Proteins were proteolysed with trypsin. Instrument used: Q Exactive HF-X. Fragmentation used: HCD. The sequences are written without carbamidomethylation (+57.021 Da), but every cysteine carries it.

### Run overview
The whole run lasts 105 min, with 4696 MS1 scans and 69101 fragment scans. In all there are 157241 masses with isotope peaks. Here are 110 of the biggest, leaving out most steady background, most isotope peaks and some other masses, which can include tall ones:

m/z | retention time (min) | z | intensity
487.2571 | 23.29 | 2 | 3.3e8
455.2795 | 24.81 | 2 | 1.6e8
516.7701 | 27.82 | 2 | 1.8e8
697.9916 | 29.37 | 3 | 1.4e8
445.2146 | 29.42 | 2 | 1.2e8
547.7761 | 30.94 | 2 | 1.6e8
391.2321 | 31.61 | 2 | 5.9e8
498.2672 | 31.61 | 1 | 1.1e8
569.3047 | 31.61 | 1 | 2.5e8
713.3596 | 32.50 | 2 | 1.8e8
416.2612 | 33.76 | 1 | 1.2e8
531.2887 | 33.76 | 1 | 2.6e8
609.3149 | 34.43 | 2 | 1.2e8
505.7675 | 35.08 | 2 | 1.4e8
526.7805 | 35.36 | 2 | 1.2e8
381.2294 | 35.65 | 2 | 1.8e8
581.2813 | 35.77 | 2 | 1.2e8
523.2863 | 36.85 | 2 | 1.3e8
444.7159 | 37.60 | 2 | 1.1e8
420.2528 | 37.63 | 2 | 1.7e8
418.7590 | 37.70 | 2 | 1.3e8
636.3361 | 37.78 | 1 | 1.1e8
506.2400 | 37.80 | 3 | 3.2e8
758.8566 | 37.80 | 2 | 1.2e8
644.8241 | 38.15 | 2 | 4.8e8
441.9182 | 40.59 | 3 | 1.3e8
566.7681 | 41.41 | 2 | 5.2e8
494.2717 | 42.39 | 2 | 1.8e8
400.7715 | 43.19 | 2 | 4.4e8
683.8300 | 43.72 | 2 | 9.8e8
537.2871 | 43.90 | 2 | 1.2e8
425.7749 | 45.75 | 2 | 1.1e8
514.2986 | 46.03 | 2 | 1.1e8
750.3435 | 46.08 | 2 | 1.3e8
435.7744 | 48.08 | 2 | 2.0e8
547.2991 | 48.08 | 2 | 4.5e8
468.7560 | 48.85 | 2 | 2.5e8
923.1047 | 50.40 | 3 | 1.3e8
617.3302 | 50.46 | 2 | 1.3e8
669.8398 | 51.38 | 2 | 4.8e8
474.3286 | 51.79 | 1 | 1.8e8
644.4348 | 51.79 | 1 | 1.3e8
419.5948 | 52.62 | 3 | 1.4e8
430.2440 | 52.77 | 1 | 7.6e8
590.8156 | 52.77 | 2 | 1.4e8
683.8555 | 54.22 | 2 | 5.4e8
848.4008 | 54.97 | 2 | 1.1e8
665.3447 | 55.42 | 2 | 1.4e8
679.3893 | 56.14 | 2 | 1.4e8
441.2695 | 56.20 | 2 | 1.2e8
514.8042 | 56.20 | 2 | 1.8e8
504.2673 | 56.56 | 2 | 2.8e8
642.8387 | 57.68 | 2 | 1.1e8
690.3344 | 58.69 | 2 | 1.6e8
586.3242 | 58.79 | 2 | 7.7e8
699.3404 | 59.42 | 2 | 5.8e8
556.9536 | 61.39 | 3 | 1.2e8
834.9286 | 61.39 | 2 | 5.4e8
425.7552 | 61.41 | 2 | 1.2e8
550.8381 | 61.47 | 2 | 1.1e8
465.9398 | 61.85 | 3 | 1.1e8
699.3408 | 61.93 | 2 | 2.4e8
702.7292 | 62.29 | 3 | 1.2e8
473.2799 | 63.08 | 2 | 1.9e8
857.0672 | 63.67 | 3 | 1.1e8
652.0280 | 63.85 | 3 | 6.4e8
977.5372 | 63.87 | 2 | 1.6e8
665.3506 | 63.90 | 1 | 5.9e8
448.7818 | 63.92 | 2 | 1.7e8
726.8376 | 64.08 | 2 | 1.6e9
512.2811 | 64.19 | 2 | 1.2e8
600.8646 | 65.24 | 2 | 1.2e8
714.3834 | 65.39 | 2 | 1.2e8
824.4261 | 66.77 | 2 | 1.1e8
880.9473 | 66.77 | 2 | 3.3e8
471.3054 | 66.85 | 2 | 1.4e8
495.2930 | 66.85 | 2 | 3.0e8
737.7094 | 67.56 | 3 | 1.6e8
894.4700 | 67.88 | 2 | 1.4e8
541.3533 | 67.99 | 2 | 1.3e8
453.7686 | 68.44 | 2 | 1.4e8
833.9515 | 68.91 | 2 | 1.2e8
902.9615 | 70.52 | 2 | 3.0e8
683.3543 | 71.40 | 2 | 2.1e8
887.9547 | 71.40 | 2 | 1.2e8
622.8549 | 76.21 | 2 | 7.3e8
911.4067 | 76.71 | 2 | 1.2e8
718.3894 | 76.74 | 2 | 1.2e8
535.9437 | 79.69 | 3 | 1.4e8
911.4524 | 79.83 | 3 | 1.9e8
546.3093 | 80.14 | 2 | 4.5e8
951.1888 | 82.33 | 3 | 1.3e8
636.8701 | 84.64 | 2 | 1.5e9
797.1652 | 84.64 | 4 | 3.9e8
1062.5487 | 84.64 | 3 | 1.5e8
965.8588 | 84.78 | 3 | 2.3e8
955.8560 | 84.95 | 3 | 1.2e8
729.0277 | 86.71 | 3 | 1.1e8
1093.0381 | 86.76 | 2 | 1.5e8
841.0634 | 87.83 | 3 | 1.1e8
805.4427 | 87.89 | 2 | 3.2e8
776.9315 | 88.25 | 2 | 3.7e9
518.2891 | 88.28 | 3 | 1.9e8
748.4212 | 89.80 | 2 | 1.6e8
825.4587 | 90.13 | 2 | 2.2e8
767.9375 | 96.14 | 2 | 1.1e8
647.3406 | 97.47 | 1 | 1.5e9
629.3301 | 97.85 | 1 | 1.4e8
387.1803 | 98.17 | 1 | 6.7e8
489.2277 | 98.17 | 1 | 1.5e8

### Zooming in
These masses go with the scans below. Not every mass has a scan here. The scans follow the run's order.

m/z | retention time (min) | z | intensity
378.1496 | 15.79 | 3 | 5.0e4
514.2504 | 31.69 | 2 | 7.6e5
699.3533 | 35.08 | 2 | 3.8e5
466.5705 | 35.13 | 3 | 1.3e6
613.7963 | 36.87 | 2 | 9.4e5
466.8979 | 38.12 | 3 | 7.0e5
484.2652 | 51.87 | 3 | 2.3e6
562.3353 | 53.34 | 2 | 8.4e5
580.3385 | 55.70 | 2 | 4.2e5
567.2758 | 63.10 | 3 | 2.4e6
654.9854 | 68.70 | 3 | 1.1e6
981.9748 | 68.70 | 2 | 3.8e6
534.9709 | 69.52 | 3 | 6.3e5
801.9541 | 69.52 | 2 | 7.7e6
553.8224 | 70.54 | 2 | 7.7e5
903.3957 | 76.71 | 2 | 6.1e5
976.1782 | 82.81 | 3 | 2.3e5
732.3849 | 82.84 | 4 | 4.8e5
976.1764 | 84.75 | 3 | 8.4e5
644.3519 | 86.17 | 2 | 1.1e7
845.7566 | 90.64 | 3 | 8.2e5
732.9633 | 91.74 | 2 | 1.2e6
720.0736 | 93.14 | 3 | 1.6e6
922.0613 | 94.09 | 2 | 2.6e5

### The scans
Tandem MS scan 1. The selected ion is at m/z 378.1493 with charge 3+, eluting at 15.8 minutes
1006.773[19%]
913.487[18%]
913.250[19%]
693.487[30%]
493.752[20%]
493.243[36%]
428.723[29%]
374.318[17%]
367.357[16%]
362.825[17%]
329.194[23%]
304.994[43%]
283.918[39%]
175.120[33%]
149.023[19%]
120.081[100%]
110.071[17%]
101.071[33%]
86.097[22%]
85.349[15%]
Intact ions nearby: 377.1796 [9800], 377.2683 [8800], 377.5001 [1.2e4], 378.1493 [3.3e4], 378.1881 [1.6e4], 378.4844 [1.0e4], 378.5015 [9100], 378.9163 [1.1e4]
First choice: no peptide assigned

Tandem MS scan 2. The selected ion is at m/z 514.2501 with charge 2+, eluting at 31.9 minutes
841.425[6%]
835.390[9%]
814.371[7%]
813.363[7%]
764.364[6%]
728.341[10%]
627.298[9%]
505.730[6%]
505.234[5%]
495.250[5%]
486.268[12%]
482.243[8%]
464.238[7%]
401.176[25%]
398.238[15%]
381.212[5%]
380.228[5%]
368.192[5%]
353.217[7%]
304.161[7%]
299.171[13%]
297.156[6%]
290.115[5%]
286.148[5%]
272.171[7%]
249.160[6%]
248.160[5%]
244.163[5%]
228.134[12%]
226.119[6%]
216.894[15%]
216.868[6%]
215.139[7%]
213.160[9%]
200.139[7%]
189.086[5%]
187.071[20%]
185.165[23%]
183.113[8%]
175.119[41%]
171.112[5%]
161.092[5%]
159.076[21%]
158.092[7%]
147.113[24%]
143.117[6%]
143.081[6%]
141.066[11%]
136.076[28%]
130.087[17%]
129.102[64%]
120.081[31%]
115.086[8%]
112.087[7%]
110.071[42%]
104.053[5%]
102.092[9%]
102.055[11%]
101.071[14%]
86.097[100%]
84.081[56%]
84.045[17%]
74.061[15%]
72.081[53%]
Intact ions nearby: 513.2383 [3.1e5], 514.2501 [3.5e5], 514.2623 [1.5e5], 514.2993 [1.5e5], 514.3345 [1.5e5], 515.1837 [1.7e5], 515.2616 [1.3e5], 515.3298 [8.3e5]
First choice: GELTYDTTK, probability 0.90
Identified fragments: 74.061 imm T; 84.045 imm E-H2O; 84.081 imm K-NH3; 86.097 imm L/I; 102.055 imm E; 129.102 y1-H2O; 130.087 y1-NH3; 136.076 imm Y; 147.113 y1; 159.076 a2; 187.071 b2; 248.160 y2; 464.238 y4; 627.298 y5; 728.341 y6; 841.425 y7

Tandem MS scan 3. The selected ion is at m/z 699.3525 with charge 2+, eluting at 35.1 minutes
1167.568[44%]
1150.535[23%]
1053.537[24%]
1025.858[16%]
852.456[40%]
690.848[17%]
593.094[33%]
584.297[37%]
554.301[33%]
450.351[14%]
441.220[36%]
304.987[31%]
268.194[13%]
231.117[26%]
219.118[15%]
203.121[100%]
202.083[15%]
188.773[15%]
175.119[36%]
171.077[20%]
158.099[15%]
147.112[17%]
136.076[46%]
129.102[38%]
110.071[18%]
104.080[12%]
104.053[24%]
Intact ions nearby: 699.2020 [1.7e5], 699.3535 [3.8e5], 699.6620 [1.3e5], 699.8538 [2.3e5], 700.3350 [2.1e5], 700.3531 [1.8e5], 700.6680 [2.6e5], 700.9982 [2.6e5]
First choice: MVNSNGQILHER, probability 0.99
Identified fragments: 104.053 imm M; 110.071 imm H; 175.119 y1; 202.083 internal-NS; 203.121 a2; 231.117 b2; 441.220 y3; 554.301 y4; 584.297 y10(2+); 690.848 precursor-NH3(2+); 852.456 y7; 1053.537 y9; 1167.568 y10

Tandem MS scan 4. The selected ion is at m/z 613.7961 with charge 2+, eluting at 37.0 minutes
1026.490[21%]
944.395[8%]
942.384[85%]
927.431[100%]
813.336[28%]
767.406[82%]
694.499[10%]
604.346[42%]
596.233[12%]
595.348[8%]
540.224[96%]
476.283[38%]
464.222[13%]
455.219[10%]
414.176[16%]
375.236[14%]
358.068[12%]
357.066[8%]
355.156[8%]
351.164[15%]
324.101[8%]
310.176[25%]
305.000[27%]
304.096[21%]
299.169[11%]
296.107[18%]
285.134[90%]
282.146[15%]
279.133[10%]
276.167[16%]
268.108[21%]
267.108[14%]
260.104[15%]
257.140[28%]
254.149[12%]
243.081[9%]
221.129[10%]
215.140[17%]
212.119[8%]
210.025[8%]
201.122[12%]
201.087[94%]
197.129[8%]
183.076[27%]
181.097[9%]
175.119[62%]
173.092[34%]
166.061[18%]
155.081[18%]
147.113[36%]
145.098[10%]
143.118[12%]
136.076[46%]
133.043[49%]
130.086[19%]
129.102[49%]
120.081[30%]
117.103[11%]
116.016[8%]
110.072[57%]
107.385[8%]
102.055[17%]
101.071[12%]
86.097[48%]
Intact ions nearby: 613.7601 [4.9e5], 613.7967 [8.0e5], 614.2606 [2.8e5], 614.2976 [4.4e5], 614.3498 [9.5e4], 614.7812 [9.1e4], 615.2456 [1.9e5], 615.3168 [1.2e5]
First choice: EAVCYQTVTR, probability 0.99
Identified fragments: 101.071 imm Q; 102.055 a1; 133.043 imm C(cam); 136.076 imm Y; 173.092 a2; 175.119 y1; 183.076 b2-H2O; 201.087 b2; 276.167 y2; 282.146 b3-H2O; 375.236 y3; 455.219 y7-H2O(2+); 464.222 y7(2+); 476.283 y4; 604.346 y5; 767.406 y6; 927.431 y7

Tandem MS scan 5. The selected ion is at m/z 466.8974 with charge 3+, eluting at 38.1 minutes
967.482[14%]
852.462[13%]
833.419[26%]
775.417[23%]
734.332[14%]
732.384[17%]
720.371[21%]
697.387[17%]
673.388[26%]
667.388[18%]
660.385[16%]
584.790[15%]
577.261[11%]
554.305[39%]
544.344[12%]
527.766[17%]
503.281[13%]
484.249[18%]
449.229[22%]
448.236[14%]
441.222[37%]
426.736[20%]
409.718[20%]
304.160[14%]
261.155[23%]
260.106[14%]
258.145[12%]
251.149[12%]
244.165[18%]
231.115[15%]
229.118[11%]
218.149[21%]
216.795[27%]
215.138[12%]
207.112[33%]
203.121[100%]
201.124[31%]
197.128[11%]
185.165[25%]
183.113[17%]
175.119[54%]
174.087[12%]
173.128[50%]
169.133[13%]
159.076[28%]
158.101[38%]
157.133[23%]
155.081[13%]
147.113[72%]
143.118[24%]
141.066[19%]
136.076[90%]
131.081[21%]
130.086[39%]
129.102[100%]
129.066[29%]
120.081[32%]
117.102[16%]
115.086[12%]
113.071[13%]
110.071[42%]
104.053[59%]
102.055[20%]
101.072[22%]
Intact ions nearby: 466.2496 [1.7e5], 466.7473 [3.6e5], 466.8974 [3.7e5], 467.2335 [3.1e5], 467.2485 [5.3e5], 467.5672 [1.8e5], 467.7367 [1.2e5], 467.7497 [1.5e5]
Compared with scan 3, this peptide measures about 0.98 Da heavier. Recurring here: that scan's b2, y1, y3, y4 and y7. Moved by the same mass, divided by the ion's charge: that scan's y10(2+) to 584.790.
First choice: MVNSN(+0.98)GQILHER, probability 0.99
Identified fragments: 101.072 imm Q; 102.055 imm E; 104.053 imm M; 110.071 imm H; 175.119 y1; 203.121 a2; 231.115 b2; 304.160 y2; 426.736 y7(2+); 441.222 y3; 484.249 y8(2+); 527.766 y9(2+); 554.305 y4; 584.790 y10(2+); 667.388 y5; 852.462 y7; 967.482 y8

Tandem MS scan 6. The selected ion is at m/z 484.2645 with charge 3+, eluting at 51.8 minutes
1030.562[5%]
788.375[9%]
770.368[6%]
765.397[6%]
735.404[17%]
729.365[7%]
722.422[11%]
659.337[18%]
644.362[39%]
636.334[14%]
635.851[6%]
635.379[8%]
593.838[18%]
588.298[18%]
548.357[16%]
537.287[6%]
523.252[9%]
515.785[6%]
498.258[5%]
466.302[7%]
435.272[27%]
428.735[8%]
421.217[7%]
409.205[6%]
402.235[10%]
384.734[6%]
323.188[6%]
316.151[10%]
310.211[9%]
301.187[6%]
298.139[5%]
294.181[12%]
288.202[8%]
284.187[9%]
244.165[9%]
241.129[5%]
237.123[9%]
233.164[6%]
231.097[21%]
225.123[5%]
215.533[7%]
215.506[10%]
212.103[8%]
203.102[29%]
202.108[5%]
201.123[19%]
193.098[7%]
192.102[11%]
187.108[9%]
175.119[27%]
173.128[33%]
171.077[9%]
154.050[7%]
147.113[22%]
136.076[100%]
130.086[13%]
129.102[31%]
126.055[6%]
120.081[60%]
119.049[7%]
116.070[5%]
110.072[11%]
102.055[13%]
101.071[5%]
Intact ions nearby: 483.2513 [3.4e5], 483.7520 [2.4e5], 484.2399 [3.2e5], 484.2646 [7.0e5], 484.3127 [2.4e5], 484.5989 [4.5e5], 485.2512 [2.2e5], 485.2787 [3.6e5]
First choice: YTRPPNTSLFVR, probability 0.90
Identified fragments: 120.081 imm F; 136.076 imm Y; 175.119 y1; 202.108 b3-H2O(2+); 237.123 a2; 421.217 b3; 515.785 y9(2+); 593.838 y10(2+); 635.851 y11-NH3(2+); 644.362 y11(2+); 722.422 y6; 729.365 b6; 1030.562 y9

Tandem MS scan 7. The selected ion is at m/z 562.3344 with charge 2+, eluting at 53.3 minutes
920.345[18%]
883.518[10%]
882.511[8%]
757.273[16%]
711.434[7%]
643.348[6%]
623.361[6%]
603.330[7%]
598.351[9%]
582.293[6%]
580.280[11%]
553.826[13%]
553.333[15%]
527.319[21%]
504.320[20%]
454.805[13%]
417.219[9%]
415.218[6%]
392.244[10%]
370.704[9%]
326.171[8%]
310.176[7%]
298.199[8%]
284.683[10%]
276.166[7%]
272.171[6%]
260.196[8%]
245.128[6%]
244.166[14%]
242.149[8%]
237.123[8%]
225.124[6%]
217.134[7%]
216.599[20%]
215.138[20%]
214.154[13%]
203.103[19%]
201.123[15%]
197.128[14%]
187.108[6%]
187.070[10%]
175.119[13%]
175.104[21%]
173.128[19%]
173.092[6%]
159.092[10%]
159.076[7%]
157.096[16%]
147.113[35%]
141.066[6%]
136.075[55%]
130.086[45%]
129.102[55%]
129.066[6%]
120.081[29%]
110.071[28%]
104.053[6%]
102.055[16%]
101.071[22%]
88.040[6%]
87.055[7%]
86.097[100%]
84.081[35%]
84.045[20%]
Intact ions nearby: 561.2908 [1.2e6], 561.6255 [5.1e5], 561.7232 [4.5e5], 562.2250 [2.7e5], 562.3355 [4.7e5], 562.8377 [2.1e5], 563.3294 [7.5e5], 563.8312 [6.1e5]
First choice: QLLQHPFLK, probability 0.75 or QLLQHPFIK, probability 0.20
Mass alone cannot separate the I and L versions.
Identified fragments for the leading candidate: 84.045 imm Q-NH3; 84.081 imm K-NH3; 86.097 imm L/I; 101.071 a1; 110.071 imm H; 120.081 imm F; 129.102 y1-H2O; 130.086 y1-NH3; 147.113 y1; 214.154 a2; 225.124 b2-NH3; 242.149 b2; 260.196 y2; 504.320 y4; 553.333 precursor-H2O(2+); 553.826 precursor-NH3(2+); 603.330 b5-NH3; 882.511 y7

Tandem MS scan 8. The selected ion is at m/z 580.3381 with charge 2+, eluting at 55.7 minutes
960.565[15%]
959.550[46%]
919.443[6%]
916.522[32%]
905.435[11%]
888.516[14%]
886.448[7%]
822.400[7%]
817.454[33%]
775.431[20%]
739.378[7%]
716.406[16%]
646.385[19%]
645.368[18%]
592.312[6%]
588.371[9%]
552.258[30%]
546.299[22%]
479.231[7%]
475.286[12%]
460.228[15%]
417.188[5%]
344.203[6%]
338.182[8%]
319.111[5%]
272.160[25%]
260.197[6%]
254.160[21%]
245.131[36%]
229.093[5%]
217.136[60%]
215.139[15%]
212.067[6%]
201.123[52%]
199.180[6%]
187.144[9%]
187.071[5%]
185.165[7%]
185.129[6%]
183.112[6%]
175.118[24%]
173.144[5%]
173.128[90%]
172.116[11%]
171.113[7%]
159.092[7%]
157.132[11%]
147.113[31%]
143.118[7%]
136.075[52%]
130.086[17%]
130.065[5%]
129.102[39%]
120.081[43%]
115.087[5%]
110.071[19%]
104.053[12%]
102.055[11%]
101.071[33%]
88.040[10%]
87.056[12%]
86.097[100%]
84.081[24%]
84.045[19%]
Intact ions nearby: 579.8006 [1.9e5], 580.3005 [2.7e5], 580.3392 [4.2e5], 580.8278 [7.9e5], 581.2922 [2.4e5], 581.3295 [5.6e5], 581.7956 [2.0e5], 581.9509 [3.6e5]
First choice: TVALETSVIAR, probability 0.99
Identified fragments: 84.045 imm E-H2O; 86.097 imm L/I; 102.055 imm E; 173.128 a2; 175.118 y1; 183.112 b2-H2O; 201.123 b2; 272.160 b3; 646.385 y6; 775.431 y7; 888.516 y8; 959.550 y9

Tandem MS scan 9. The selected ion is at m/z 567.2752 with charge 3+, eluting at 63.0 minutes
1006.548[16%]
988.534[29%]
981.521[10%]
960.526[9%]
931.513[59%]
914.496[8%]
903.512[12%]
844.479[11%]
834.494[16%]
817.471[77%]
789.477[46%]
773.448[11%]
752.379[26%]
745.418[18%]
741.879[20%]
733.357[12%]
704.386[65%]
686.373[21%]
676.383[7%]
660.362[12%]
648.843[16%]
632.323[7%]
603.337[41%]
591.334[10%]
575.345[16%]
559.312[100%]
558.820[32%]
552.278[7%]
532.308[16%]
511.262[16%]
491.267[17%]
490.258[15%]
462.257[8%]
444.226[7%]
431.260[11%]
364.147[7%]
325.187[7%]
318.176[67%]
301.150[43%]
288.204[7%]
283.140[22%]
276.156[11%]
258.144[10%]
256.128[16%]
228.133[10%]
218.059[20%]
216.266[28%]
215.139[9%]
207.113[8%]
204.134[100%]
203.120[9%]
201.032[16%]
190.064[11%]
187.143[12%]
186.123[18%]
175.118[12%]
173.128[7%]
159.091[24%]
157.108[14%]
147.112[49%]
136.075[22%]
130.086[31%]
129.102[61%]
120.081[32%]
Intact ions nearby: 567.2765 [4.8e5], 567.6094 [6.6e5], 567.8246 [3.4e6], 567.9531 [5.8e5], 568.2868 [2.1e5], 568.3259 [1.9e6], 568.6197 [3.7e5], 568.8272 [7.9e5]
First choice: GCWDSIHVIEVQEK, probability 0.99
Identified fragments: 129.102 y1-H2O; 130.086 y1-NH3; 147.112 y1; 159.091 imm W; 190.064 a2; 218.059 b2; 258.144 y2-H2O; 276.156 y2; 491.267 y8(2+); 591.334 y10(2+); 632.323 y5; 648.843 y11(2+); 733.357 y12-NH3(2+); 741.879 y12(2+); 745.418 y6; 844.479 y7; 981.521 y8

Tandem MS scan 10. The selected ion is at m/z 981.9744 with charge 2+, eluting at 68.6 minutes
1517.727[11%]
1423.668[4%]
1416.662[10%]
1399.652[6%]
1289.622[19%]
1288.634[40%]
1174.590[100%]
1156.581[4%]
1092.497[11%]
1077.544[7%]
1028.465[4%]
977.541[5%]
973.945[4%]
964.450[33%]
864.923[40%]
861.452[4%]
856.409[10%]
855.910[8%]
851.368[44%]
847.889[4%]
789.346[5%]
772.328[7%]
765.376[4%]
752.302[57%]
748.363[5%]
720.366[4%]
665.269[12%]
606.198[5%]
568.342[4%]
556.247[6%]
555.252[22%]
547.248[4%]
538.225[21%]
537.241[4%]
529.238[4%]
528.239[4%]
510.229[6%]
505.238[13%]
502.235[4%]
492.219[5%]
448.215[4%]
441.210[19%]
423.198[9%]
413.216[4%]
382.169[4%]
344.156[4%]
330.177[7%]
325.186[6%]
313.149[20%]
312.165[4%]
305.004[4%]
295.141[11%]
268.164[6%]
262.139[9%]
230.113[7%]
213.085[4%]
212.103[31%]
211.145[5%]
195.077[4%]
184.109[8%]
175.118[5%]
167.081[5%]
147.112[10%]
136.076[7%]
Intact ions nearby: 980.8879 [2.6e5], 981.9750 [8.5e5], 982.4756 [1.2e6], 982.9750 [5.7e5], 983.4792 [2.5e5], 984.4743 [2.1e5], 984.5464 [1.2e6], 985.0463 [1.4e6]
First choice: FSPNTQNPIIVSCGWDK, probability 0.99
Identified fragments: 147.112 y1; 184.109 internal-PN-CO; 211.145 internal-PI; 212.103 internal-PN; 230.113 internal-TQ; 262.139 y2; 295.141 internal-PNT-H2O; 313.149 internal-PNT; 325.186 internal-NPI; 344.156 internal-NTQ; 441.210 internal-PNTQ; 448.215 y3; 505.238 y4; 529.238 b5-H2O; 547.248 b5; 555.252 internal-PNTQN; 665.269 y5; 752.302 y6; 772.328 b7-NH3; 789.346 b7; 851.368 y7; 855.910 y15-H2O(2+); 856.409 y15-NH3(2+); 864.923 y15(2+); 964.450 y8; 1077.544 y9; 1156.581 y10-H2O; 1174.590 y10; 1288.634 y11; 1399.652 y12-NH3; 1517.727 y13

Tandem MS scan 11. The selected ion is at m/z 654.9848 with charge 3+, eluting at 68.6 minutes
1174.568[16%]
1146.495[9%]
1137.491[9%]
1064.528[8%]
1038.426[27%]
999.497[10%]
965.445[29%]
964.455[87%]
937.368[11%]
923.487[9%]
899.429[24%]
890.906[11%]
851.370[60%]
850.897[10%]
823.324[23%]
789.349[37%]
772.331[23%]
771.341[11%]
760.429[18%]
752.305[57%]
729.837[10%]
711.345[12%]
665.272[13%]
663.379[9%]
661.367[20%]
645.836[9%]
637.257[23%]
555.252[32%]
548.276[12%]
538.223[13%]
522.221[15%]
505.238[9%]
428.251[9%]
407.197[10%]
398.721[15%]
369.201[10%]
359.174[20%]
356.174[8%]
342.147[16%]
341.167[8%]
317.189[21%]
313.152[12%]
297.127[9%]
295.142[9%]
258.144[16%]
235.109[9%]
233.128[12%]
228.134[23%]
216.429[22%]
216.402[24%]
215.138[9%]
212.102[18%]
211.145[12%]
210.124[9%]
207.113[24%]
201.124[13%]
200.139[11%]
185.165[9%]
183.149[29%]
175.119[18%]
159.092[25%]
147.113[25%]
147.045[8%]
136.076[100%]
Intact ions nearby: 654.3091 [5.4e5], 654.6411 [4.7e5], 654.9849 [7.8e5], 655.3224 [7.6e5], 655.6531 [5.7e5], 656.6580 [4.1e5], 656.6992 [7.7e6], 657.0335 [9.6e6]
Same neutral mass as scan 10, at another charge and at about the same time. The peaks in common include that scan's b7, y1, y4, y5, y6, y7 and y8.
First choice: FSPNTQNPIIVSCGWDK, probability 0.99
Identified fragments: 147.113 y1; 159.092 imm W; 207.113 a2; 235.109 b2; 295.142 internal-PNT-H2O; 313.152 internal-PNT; 505.238 y4; 555.252 internal-PNTQN; 665.272 y5; 752.305 y6; 771.341 b7-H2O; 772.331 b7-NH3; 789.349 b7; 851.370 y7; 899.429 y16-H2O(2+); 964.455 y8; 999.497 b9

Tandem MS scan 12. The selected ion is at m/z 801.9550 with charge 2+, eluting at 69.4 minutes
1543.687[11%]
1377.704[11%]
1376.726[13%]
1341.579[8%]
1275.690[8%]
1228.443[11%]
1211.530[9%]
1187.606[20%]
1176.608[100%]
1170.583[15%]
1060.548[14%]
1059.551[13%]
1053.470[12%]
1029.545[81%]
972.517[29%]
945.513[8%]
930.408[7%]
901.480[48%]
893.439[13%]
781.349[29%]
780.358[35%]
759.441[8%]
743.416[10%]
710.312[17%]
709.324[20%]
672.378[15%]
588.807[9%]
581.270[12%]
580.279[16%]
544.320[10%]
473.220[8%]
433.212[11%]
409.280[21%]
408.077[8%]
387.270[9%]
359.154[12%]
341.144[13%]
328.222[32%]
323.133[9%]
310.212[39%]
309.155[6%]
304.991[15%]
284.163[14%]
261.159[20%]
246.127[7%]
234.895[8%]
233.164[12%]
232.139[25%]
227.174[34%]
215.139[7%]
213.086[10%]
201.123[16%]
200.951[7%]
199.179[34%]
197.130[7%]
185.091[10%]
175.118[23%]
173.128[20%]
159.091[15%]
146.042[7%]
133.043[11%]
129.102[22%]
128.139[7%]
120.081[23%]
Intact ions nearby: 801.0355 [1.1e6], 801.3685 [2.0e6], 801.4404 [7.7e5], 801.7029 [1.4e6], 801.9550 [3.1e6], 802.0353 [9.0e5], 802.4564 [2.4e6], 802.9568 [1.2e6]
First choice: LITVFGATGAQGGGVVR, probability 0.99
Identified fragments: 120.081 imm F; 173.128 internal-TV-CO; 175.118 y1; 197.130 internal-IT-H2O; 199.179 a2; 201.123 internal-TV; 215.139 internal-IT; 227.174 b2; 310.212 b3-H2O; 328.222 b3; 409.280 b4-H2O; 544.320 y6; 588.807 y13(2+); 672.378 y7; 743.416 y8; 901.480 y10; 972.517 y11; 1029.545 y12; 1176.608 y13; 1275.690 y14; 1376.726 y15
Likely co-fragmented peptide: ETQWGEKPSFGTCLAEFSNGR, 3+, precursor 801.03. Ions: 232.139 y2; 359.154 b3; 433.212 y4; 580.279 y5; 709.324 y6; 780.358 y7; 893.439 y8; 1053.470 y9

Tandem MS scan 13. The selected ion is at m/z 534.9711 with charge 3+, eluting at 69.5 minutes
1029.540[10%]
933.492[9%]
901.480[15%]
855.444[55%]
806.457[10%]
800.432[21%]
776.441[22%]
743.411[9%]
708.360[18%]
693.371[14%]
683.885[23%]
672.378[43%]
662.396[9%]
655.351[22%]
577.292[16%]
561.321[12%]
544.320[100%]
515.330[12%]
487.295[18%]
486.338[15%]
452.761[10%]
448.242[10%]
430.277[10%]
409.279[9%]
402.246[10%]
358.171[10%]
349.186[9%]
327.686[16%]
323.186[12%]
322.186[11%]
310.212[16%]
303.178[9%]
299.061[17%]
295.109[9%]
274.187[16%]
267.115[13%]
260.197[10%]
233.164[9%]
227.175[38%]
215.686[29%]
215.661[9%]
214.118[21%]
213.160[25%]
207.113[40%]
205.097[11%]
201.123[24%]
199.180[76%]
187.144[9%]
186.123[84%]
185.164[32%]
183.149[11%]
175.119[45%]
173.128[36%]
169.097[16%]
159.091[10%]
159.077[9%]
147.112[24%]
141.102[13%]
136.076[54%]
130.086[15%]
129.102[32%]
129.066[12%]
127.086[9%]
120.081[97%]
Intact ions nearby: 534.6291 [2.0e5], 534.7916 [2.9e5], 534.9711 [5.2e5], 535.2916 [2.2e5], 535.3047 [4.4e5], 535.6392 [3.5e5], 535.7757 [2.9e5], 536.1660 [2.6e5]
The same neutral mass as scan 12, at another charge and at about the same time. The peaks in common include that scan's b2, y1, y6, y7, y8, y10 and y12.
First choice: LITVFGATGAQGGGVVR, probability 0.99
Identified fragments: 120.081 imm F; 175.119 y1; 199.180 a2; 214.118 internal-GGV; 227.175 b2; 274.187 y2; 310.212 b3-H2O; 358.171 internal-TGAQ; 409.279 b4-H2O; 430.277 y4; 487.295 y5; 544.320 y6; 655.351 y7-NH3; 672.378 y7; 743.411 y8; 800.432 y9; 901.480 y10; 1029.540 y12

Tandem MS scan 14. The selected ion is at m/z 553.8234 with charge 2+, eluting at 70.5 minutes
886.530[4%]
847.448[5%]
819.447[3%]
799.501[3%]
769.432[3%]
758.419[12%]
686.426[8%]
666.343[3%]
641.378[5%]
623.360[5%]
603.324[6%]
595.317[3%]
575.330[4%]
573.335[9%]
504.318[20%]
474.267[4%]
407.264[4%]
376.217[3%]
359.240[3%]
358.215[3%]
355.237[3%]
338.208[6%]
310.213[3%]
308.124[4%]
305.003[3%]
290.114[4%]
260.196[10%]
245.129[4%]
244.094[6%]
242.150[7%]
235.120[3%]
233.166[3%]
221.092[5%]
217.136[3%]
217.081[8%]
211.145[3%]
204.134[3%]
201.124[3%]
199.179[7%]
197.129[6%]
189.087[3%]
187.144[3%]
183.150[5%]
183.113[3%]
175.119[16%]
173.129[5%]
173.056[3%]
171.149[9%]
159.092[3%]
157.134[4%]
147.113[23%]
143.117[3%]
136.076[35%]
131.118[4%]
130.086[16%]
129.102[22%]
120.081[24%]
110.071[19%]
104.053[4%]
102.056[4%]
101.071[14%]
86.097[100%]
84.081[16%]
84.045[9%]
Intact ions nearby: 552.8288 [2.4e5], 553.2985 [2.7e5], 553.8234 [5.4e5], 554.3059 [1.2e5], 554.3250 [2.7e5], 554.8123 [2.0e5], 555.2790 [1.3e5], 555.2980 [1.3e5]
First choice: (-17.03)-QLLQHPFLK, probability 0.75 or (-17.03)-QLLQHPFIK, probability 0.25
Mass alone cannot separate the I and L versions.
Identified fragments for the leading candidate: 84.045 a1; 84.081 imm K-NH3; 86.097 imm L/I; 101.071 imm Q; 110.071 imm H; 120.081 imm F; 129.102 y1-H2O; 130.086 y1-NH3; 147.113 y1; 197.129 a2; 235.120 internal-HP; 242.150 internal-LQ; 245.129 internal-PF; 260.196 y2; 310.213 a3; 338.208 b3; 355.237 internal-LLQ; 358.215 internal-PFL; 407.264 y3; 504.318 y4; 575.330 a5; 603.324 b5; 641.378 y5; 769.432 y6; 819.447 a7; 847.448 b7

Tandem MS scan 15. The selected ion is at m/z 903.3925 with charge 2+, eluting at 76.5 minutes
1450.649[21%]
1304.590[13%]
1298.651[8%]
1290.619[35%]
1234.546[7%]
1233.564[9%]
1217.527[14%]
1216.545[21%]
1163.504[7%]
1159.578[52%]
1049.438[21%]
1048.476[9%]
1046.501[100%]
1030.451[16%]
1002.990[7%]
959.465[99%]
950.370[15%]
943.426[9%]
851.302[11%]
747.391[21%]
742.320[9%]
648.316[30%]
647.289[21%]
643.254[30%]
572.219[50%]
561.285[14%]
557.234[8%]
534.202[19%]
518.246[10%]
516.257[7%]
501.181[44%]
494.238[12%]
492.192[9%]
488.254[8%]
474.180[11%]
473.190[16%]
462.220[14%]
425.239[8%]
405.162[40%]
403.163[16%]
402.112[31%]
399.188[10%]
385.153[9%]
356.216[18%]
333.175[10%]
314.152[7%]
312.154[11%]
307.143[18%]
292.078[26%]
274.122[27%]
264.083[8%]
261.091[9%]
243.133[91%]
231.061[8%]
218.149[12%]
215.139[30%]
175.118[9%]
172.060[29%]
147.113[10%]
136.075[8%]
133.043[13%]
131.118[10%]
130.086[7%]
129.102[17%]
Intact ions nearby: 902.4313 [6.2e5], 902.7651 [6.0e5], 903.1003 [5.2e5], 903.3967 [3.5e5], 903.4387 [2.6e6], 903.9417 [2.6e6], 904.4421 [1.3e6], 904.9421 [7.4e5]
First choice: MEDTLWSGLTDSYCK, probability 0.85
Identified fragments: 129.102 y1-H2O; 130.086 y1-NH3; 133.043 imm C(cam); 136.075 imm Y; 147.113 y1; 261.091 b2; 307.143 y2; 557.234 y4; 943.426 y8; 1030.451 y9; 1216.545 y10

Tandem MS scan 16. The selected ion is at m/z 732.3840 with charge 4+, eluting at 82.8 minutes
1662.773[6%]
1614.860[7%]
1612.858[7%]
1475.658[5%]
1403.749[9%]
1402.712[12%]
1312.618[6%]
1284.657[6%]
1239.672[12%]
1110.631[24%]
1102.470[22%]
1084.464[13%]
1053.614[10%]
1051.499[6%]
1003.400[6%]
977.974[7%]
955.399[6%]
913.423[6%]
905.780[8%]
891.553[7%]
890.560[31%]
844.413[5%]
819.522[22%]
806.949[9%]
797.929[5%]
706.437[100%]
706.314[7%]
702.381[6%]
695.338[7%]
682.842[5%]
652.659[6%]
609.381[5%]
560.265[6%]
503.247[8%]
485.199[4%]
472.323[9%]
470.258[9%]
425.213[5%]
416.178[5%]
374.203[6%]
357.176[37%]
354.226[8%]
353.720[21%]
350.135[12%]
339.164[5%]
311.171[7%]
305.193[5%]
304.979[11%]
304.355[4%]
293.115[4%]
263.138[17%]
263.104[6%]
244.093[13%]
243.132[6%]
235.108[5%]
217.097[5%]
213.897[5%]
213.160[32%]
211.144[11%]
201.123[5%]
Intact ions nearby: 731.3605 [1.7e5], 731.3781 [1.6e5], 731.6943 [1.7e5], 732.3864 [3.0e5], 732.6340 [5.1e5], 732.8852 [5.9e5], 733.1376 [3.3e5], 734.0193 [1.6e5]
First choice: IVFDSGDGVSHTVPIYEGYALPHAILR, probability 0.90
Identified fragments: 201.123 internal-TV; 211.144 internal-PI; 213.160 b2; 235.108 internal-YA; 263.104 internal-FD; 293.115 internal-YE; 305.193 y5(2+); 350.135 internal-FDS; 353.720 y6(2+); 374.203 internal-PIY; 425.213 internal-VSHT; 472.323 y4; 503.247 internal-PIYE; 560.265 internal-PIYEG; 609.381 y5; 706.437 y6; 797.929 y14-H2O(2+); 806.949 y14(2+); 819.522 y7; 844.413 b16(2+); 890.560 y8; 1053.614 y9; 1110.631 y10; 1239.672 y11; 1612.858 y14

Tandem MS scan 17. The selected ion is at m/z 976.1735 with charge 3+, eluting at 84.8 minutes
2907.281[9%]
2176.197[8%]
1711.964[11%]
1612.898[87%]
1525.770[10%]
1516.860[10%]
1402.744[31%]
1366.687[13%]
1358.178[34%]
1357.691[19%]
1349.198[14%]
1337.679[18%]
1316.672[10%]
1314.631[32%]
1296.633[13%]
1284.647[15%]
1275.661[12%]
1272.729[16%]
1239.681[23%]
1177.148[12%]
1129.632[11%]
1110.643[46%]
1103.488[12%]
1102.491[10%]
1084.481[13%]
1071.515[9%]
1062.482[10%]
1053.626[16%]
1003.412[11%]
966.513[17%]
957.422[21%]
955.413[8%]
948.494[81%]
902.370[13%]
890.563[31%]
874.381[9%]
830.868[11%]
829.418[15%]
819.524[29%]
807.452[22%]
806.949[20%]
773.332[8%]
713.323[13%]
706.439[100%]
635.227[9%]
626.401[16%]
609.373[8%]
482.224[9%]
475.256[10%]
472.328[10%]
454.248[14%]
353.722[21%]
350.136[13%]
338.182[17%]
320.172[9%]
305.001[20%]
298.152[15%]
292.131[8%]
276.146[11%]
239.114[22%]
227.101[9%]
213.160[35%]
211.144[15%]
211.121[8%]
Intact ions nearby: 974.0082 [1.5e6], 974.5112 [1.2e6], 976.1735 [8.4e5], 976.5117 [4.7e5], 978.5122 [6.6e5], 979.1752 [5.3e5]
Same neutral mass as scan 16, in a different charge state, but 2 min later. The peaks in common include that scan's y6, y6(2+), y7, y8, y9, y10, y11 and y14(2+).
First choice: IVFDSGDGVSHTVPIYEGYALPHAILR, probability 0.99
Identified fragments: 211.121 internal-HT-CO; 211.144 internal-PI; 213.160 b2; 239.114 internal-HT; 292.131 internal-GYA; 320.172 internal-HTV-H2O; 338.182 internal-HTV; 350.136 internal-FDS; 353.722 y6(2+); 472.328 y4; 475.256 b4; 609.373 y5; 706.439 y6; 806.949 y14(2+); 807.452 y14(2+) isotope; 819.524 y7; 890.563 y8; 966.513 y17-H2O(2+); 1053.626 y9; 1110.643 y10; 1239.681 y11; 1296.633 b13-H2O; 1314.631 b13; 1357.691 y25(2+); 1402.744 y12; 1612.898 y14; 1711.964 y15; 2176.197 y20-NH3

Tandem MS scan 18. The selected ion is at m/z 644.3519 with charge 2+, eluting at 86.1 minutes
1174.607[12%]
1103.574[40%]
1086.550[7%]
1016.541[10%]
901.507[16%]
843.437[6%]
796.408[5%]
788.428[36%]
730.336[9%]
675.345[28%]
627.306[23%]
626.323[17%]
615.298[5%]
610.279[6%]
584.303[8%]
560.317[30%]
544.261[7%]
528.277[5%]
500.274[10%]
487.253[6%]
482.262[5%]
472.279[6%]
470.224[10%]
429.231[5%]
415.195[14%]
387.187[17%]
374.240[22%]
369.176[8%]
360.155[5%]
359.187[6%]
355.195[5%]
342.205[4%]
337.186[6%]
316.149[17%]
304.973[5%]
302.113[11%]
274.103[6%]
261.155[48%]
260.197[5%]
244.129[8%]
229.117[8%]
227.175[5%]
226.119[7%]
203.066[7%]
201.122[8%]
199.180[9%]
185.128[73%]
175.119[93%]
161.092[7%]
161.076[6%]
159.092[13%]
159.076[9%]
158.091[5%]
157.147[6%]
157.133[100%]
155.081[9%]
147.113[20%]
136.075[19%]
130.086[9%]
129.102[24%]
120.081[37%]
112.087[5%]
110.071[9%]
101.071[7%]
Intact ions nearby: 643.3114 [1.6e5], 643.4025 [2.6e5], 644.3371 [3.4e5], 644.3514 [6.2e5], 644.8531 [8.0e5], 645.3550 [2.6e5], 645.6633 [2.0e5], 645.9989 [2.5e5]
First choice: LASDLLDWINK, probability 0.99
Identified fragments: 129.102 y1-H2O; 130.086 y1-NH3; 147.113 y1; 157.133 a2; 159.076 internal-AS; 159.092 imm W; 185.128 b2; 199.180 internal-LL-CO; 201.122 internal-DL-CO; 203.066 internal-SD; 227.175 internal-LL; 229.117 internal-DL; 244.129 y2-NH3; 261.155 y2; 274.103 internal-ASD; 302.113 internal-DW; 316.149 internal-SDL; 342.205 internal-DLL; 369.176 b4-H2O; 374.240 y3; 387.187 b4; 415.195 internal-LDW; 429.231 internal-SDLL; 472.279 a5; 482.262 b5-H2O; 500.274 b5; 528.277 internal-LLDW; 560.317 y4; 675.345 y5; 788.428 y6; 901.507 y7; 1016.541 y8; 1086.550 y9-NH3; 1103.574 y9; 1174.607 y10

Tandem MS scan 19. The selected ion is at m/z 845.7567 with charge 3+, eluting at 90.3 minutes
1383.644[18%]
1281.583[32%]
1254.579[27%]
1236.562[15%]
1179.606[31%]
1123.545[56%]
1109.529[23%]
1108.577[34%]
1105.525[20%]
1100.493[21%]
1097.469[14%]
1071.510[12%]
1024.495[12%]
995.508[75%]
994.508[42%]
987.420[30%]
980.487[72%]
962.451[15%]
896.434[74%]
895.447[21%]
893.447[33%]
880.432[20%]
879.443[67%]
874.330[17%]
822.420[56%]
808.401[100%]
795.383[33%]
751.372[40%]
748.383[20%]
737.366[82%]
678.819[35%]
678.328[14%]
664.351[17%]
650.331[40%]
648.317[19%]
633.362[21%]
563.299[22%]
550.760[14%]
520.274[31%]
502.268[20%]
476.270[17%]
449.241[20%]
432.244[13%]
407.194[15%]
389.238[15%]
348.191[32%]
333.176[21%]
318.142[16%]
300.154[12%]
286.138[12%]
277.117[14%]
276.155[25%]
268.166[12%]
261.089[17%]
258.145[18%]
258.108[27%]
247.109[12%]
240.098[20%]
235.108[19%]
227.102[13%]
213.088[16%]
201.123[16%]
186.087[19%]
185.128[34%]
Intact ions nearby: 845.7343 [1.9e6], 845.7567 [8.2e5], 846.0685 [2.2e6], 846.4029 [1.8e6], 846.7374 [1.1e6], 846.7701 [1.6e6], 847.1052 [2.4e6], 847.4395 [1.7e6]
First choice: LAYVALDFEQEMQ(+0.98)TAATSSSLEK via the M+2 peak, probability 0.85
Identified fragments: 185.128 b2; 258.145 y2-H2O; 276.155 y2; 300.154 internal-ALD; 348.191 b3; 389.238 y3; 476.270 y4; 563.299 y5; 650.331 y6; 751.372 y7; 822.420 y8; 893.447 y9; 994.508 y10; 995.508 y10 isotope; 1105.525 y11-H2O; 1123.545 y11; 1236.562 y12-H2O; 1254.579 y12; 1383.644 y13

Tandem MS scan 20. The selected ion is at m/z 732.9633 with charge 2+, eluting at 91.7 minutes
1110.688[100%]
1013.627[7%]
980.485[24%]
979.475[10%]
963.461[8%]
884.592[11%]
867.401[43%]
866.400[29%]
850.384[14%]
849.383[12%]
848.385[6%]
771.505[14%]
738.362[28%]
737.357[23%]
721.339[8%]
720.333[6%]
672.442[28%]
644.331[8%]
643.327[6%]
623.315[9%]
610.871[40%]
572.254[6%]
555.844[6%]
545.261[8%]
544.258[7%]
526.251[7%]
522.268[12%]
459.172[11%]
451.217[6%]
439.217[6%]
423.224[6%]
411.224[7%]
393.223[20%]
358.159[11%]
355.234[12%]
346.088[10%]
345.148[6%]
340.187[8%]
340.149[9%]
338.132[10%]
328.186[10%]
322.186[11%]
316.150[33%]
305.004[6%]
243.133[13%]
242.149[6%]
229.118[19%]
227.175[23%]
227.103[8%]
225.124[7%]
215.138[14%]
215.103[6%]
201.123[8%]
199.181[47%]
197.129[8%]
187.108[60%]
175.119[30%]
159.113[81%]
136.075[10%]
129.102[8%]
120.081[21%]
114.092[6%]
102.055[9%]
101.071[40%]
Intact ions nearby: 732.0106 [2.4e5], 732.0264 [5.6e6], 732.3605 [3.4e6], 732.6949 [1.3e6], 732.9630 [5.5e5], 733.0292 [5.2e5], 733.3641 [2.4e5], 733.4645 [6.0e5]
First choice: LIQPEVISALILR, probability 0.98
Identified fragments: 101.071 imm Q; 102.055 imm E; 175.119 y1; 199.181 a2; 227.175 b2; 355.234 b3; 555.844 y10(2+); 610.871 y11-H2O(2+); 672.442 y6; 884.592 y8; 1013.627 y9; 1110.688 y10

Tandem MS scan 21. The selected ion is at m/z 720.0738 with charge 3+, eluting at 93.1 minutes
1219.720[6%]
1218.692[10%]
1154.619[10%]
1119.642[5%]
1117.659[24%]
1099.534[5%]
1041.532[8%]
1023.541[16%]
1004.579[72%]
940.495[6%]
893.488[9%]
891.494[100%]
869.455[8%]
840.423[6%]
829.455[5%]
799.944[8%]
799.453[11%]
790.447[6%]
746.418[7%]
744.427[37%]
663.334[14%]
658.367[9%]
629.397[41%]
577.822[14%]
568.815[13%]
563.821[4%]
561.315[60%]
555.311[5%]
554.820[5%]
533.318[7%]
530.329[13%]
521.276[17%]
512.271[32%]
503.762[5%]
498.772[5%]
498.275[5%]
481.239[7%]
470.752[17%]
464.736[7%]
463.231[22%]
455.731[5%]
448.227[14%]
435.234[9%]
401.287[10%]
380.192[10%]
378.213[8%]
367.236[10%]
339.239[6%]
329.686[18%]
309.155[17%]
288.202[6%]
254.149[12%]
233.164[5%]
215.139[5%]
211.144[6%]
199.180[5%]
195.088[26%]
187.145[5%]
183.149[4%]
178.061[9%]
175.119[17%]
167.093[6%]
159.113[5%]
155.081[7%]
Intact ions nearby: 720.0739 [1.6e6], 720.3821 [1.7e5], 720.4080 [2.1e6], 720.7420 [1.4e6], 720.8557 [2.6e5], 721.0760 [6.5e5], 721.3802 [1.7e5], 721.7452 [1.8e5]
First choice: unknown

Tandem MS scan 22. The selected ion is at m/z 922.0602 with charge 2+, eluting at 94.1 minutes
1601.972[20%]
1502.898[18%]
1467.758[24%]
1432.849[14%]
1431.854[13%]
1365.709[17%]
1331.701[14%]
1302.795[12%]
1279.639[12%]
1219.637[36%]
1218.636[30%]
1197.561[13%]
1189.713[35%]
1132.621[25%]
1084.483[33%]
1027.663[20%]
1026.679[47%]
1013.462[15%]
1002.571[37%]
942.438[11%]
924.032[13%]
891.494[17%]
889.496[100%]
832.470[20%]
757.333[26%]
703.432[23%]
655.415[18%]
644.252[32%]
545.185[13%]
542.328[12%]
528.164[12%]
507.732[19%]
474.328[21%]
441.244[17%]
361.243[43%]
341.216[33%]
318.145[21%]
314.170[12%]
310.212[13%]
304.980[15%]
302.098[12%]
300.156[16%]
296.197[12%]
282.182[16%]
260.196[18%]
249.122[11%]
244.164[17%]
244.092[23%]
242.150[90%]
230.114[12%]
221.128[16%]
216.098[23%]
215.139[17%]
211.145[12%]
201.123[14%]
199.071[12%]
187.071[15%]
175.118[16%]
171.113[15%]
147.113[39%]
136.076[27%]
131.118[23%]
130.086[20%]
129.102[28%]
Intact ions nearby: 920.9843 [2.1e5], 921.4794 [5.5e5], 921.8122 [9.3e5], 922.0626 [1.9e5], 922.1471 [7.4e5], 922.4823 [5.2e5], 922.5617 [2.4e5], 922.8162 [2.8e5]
First choice: LQVAELYPIAVFLK(+14.02)PK, probability 0.80
Identified fragments: 129.102 y1-H2O; 130.086 y1-NH3; 136.076 imm Y; 147.113 y1; 242.150 b2; 244.164 y2; 282.182 internal-PIA; 300.156 internal-VAE; 314.170 internal-AEL; 341.216 b3; 1026.679 y9; 1189.713 y10; 1302.795 y11; 1431.854 y12; 1432.849 y12 isotope; 1502.898 y13; 1601.972 y14

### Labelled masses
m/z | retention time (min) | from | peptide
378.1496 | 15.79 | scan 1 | unknown
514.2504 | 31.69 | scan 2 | GELTYDTTK
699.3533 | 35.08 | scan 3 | MVNSNGQILHER
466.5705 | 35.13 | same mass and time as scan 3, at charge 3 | MVNSNGQILHER
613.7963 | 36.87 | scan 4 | EAVCYQTVTR
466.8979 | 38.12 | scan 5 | MVNSN(+0.98)GQILHER
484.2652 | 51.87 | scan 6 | YTRPPNTSLFVR
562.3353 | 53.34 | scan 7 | QLLQHPFLK (I or L uncertain)
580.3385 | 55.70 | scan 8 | TVALETSVIAR
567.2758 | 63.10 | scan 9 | GCWDSIHVIEVQEK
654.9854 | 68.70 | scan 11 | FSPNTQNPIIVSCGWDK
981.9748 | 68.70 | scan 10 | FSPNTQNPIIVSCGWDK
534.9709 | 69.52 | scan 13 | LITVFGATGAQGGGVVR
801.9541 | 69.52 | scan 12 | LITVFGATGAQGGGVVR
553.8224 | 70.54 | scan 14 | (-17.03)-QLLQHPFLK (I or L uncertain)
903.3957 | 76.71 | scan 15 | MEDTLWSGLTDSYCK
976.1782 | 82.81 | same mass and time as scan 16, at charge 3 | IVFDSGDGVSHTVPIYEGYALPHAILR
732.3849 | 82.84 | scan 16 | IVFDSGDGVSHTVPIYEGYALPHAILR
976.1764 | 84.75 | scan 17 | IVFDSGDGVSHTVPIYEGYALPHAILR
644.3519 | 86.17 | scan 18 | LASDLLDWINK
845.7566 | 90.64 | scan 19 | LAYVALDFEQEMQ(+0.98)TAATSSSLEK via the M+2 peak
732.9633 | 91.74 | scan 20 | LIQPEVISALILR
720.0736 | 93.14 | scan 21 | unknown
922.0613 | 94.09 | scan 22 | LQVAELYPIAVFLK(+14.02)PK (uncertain)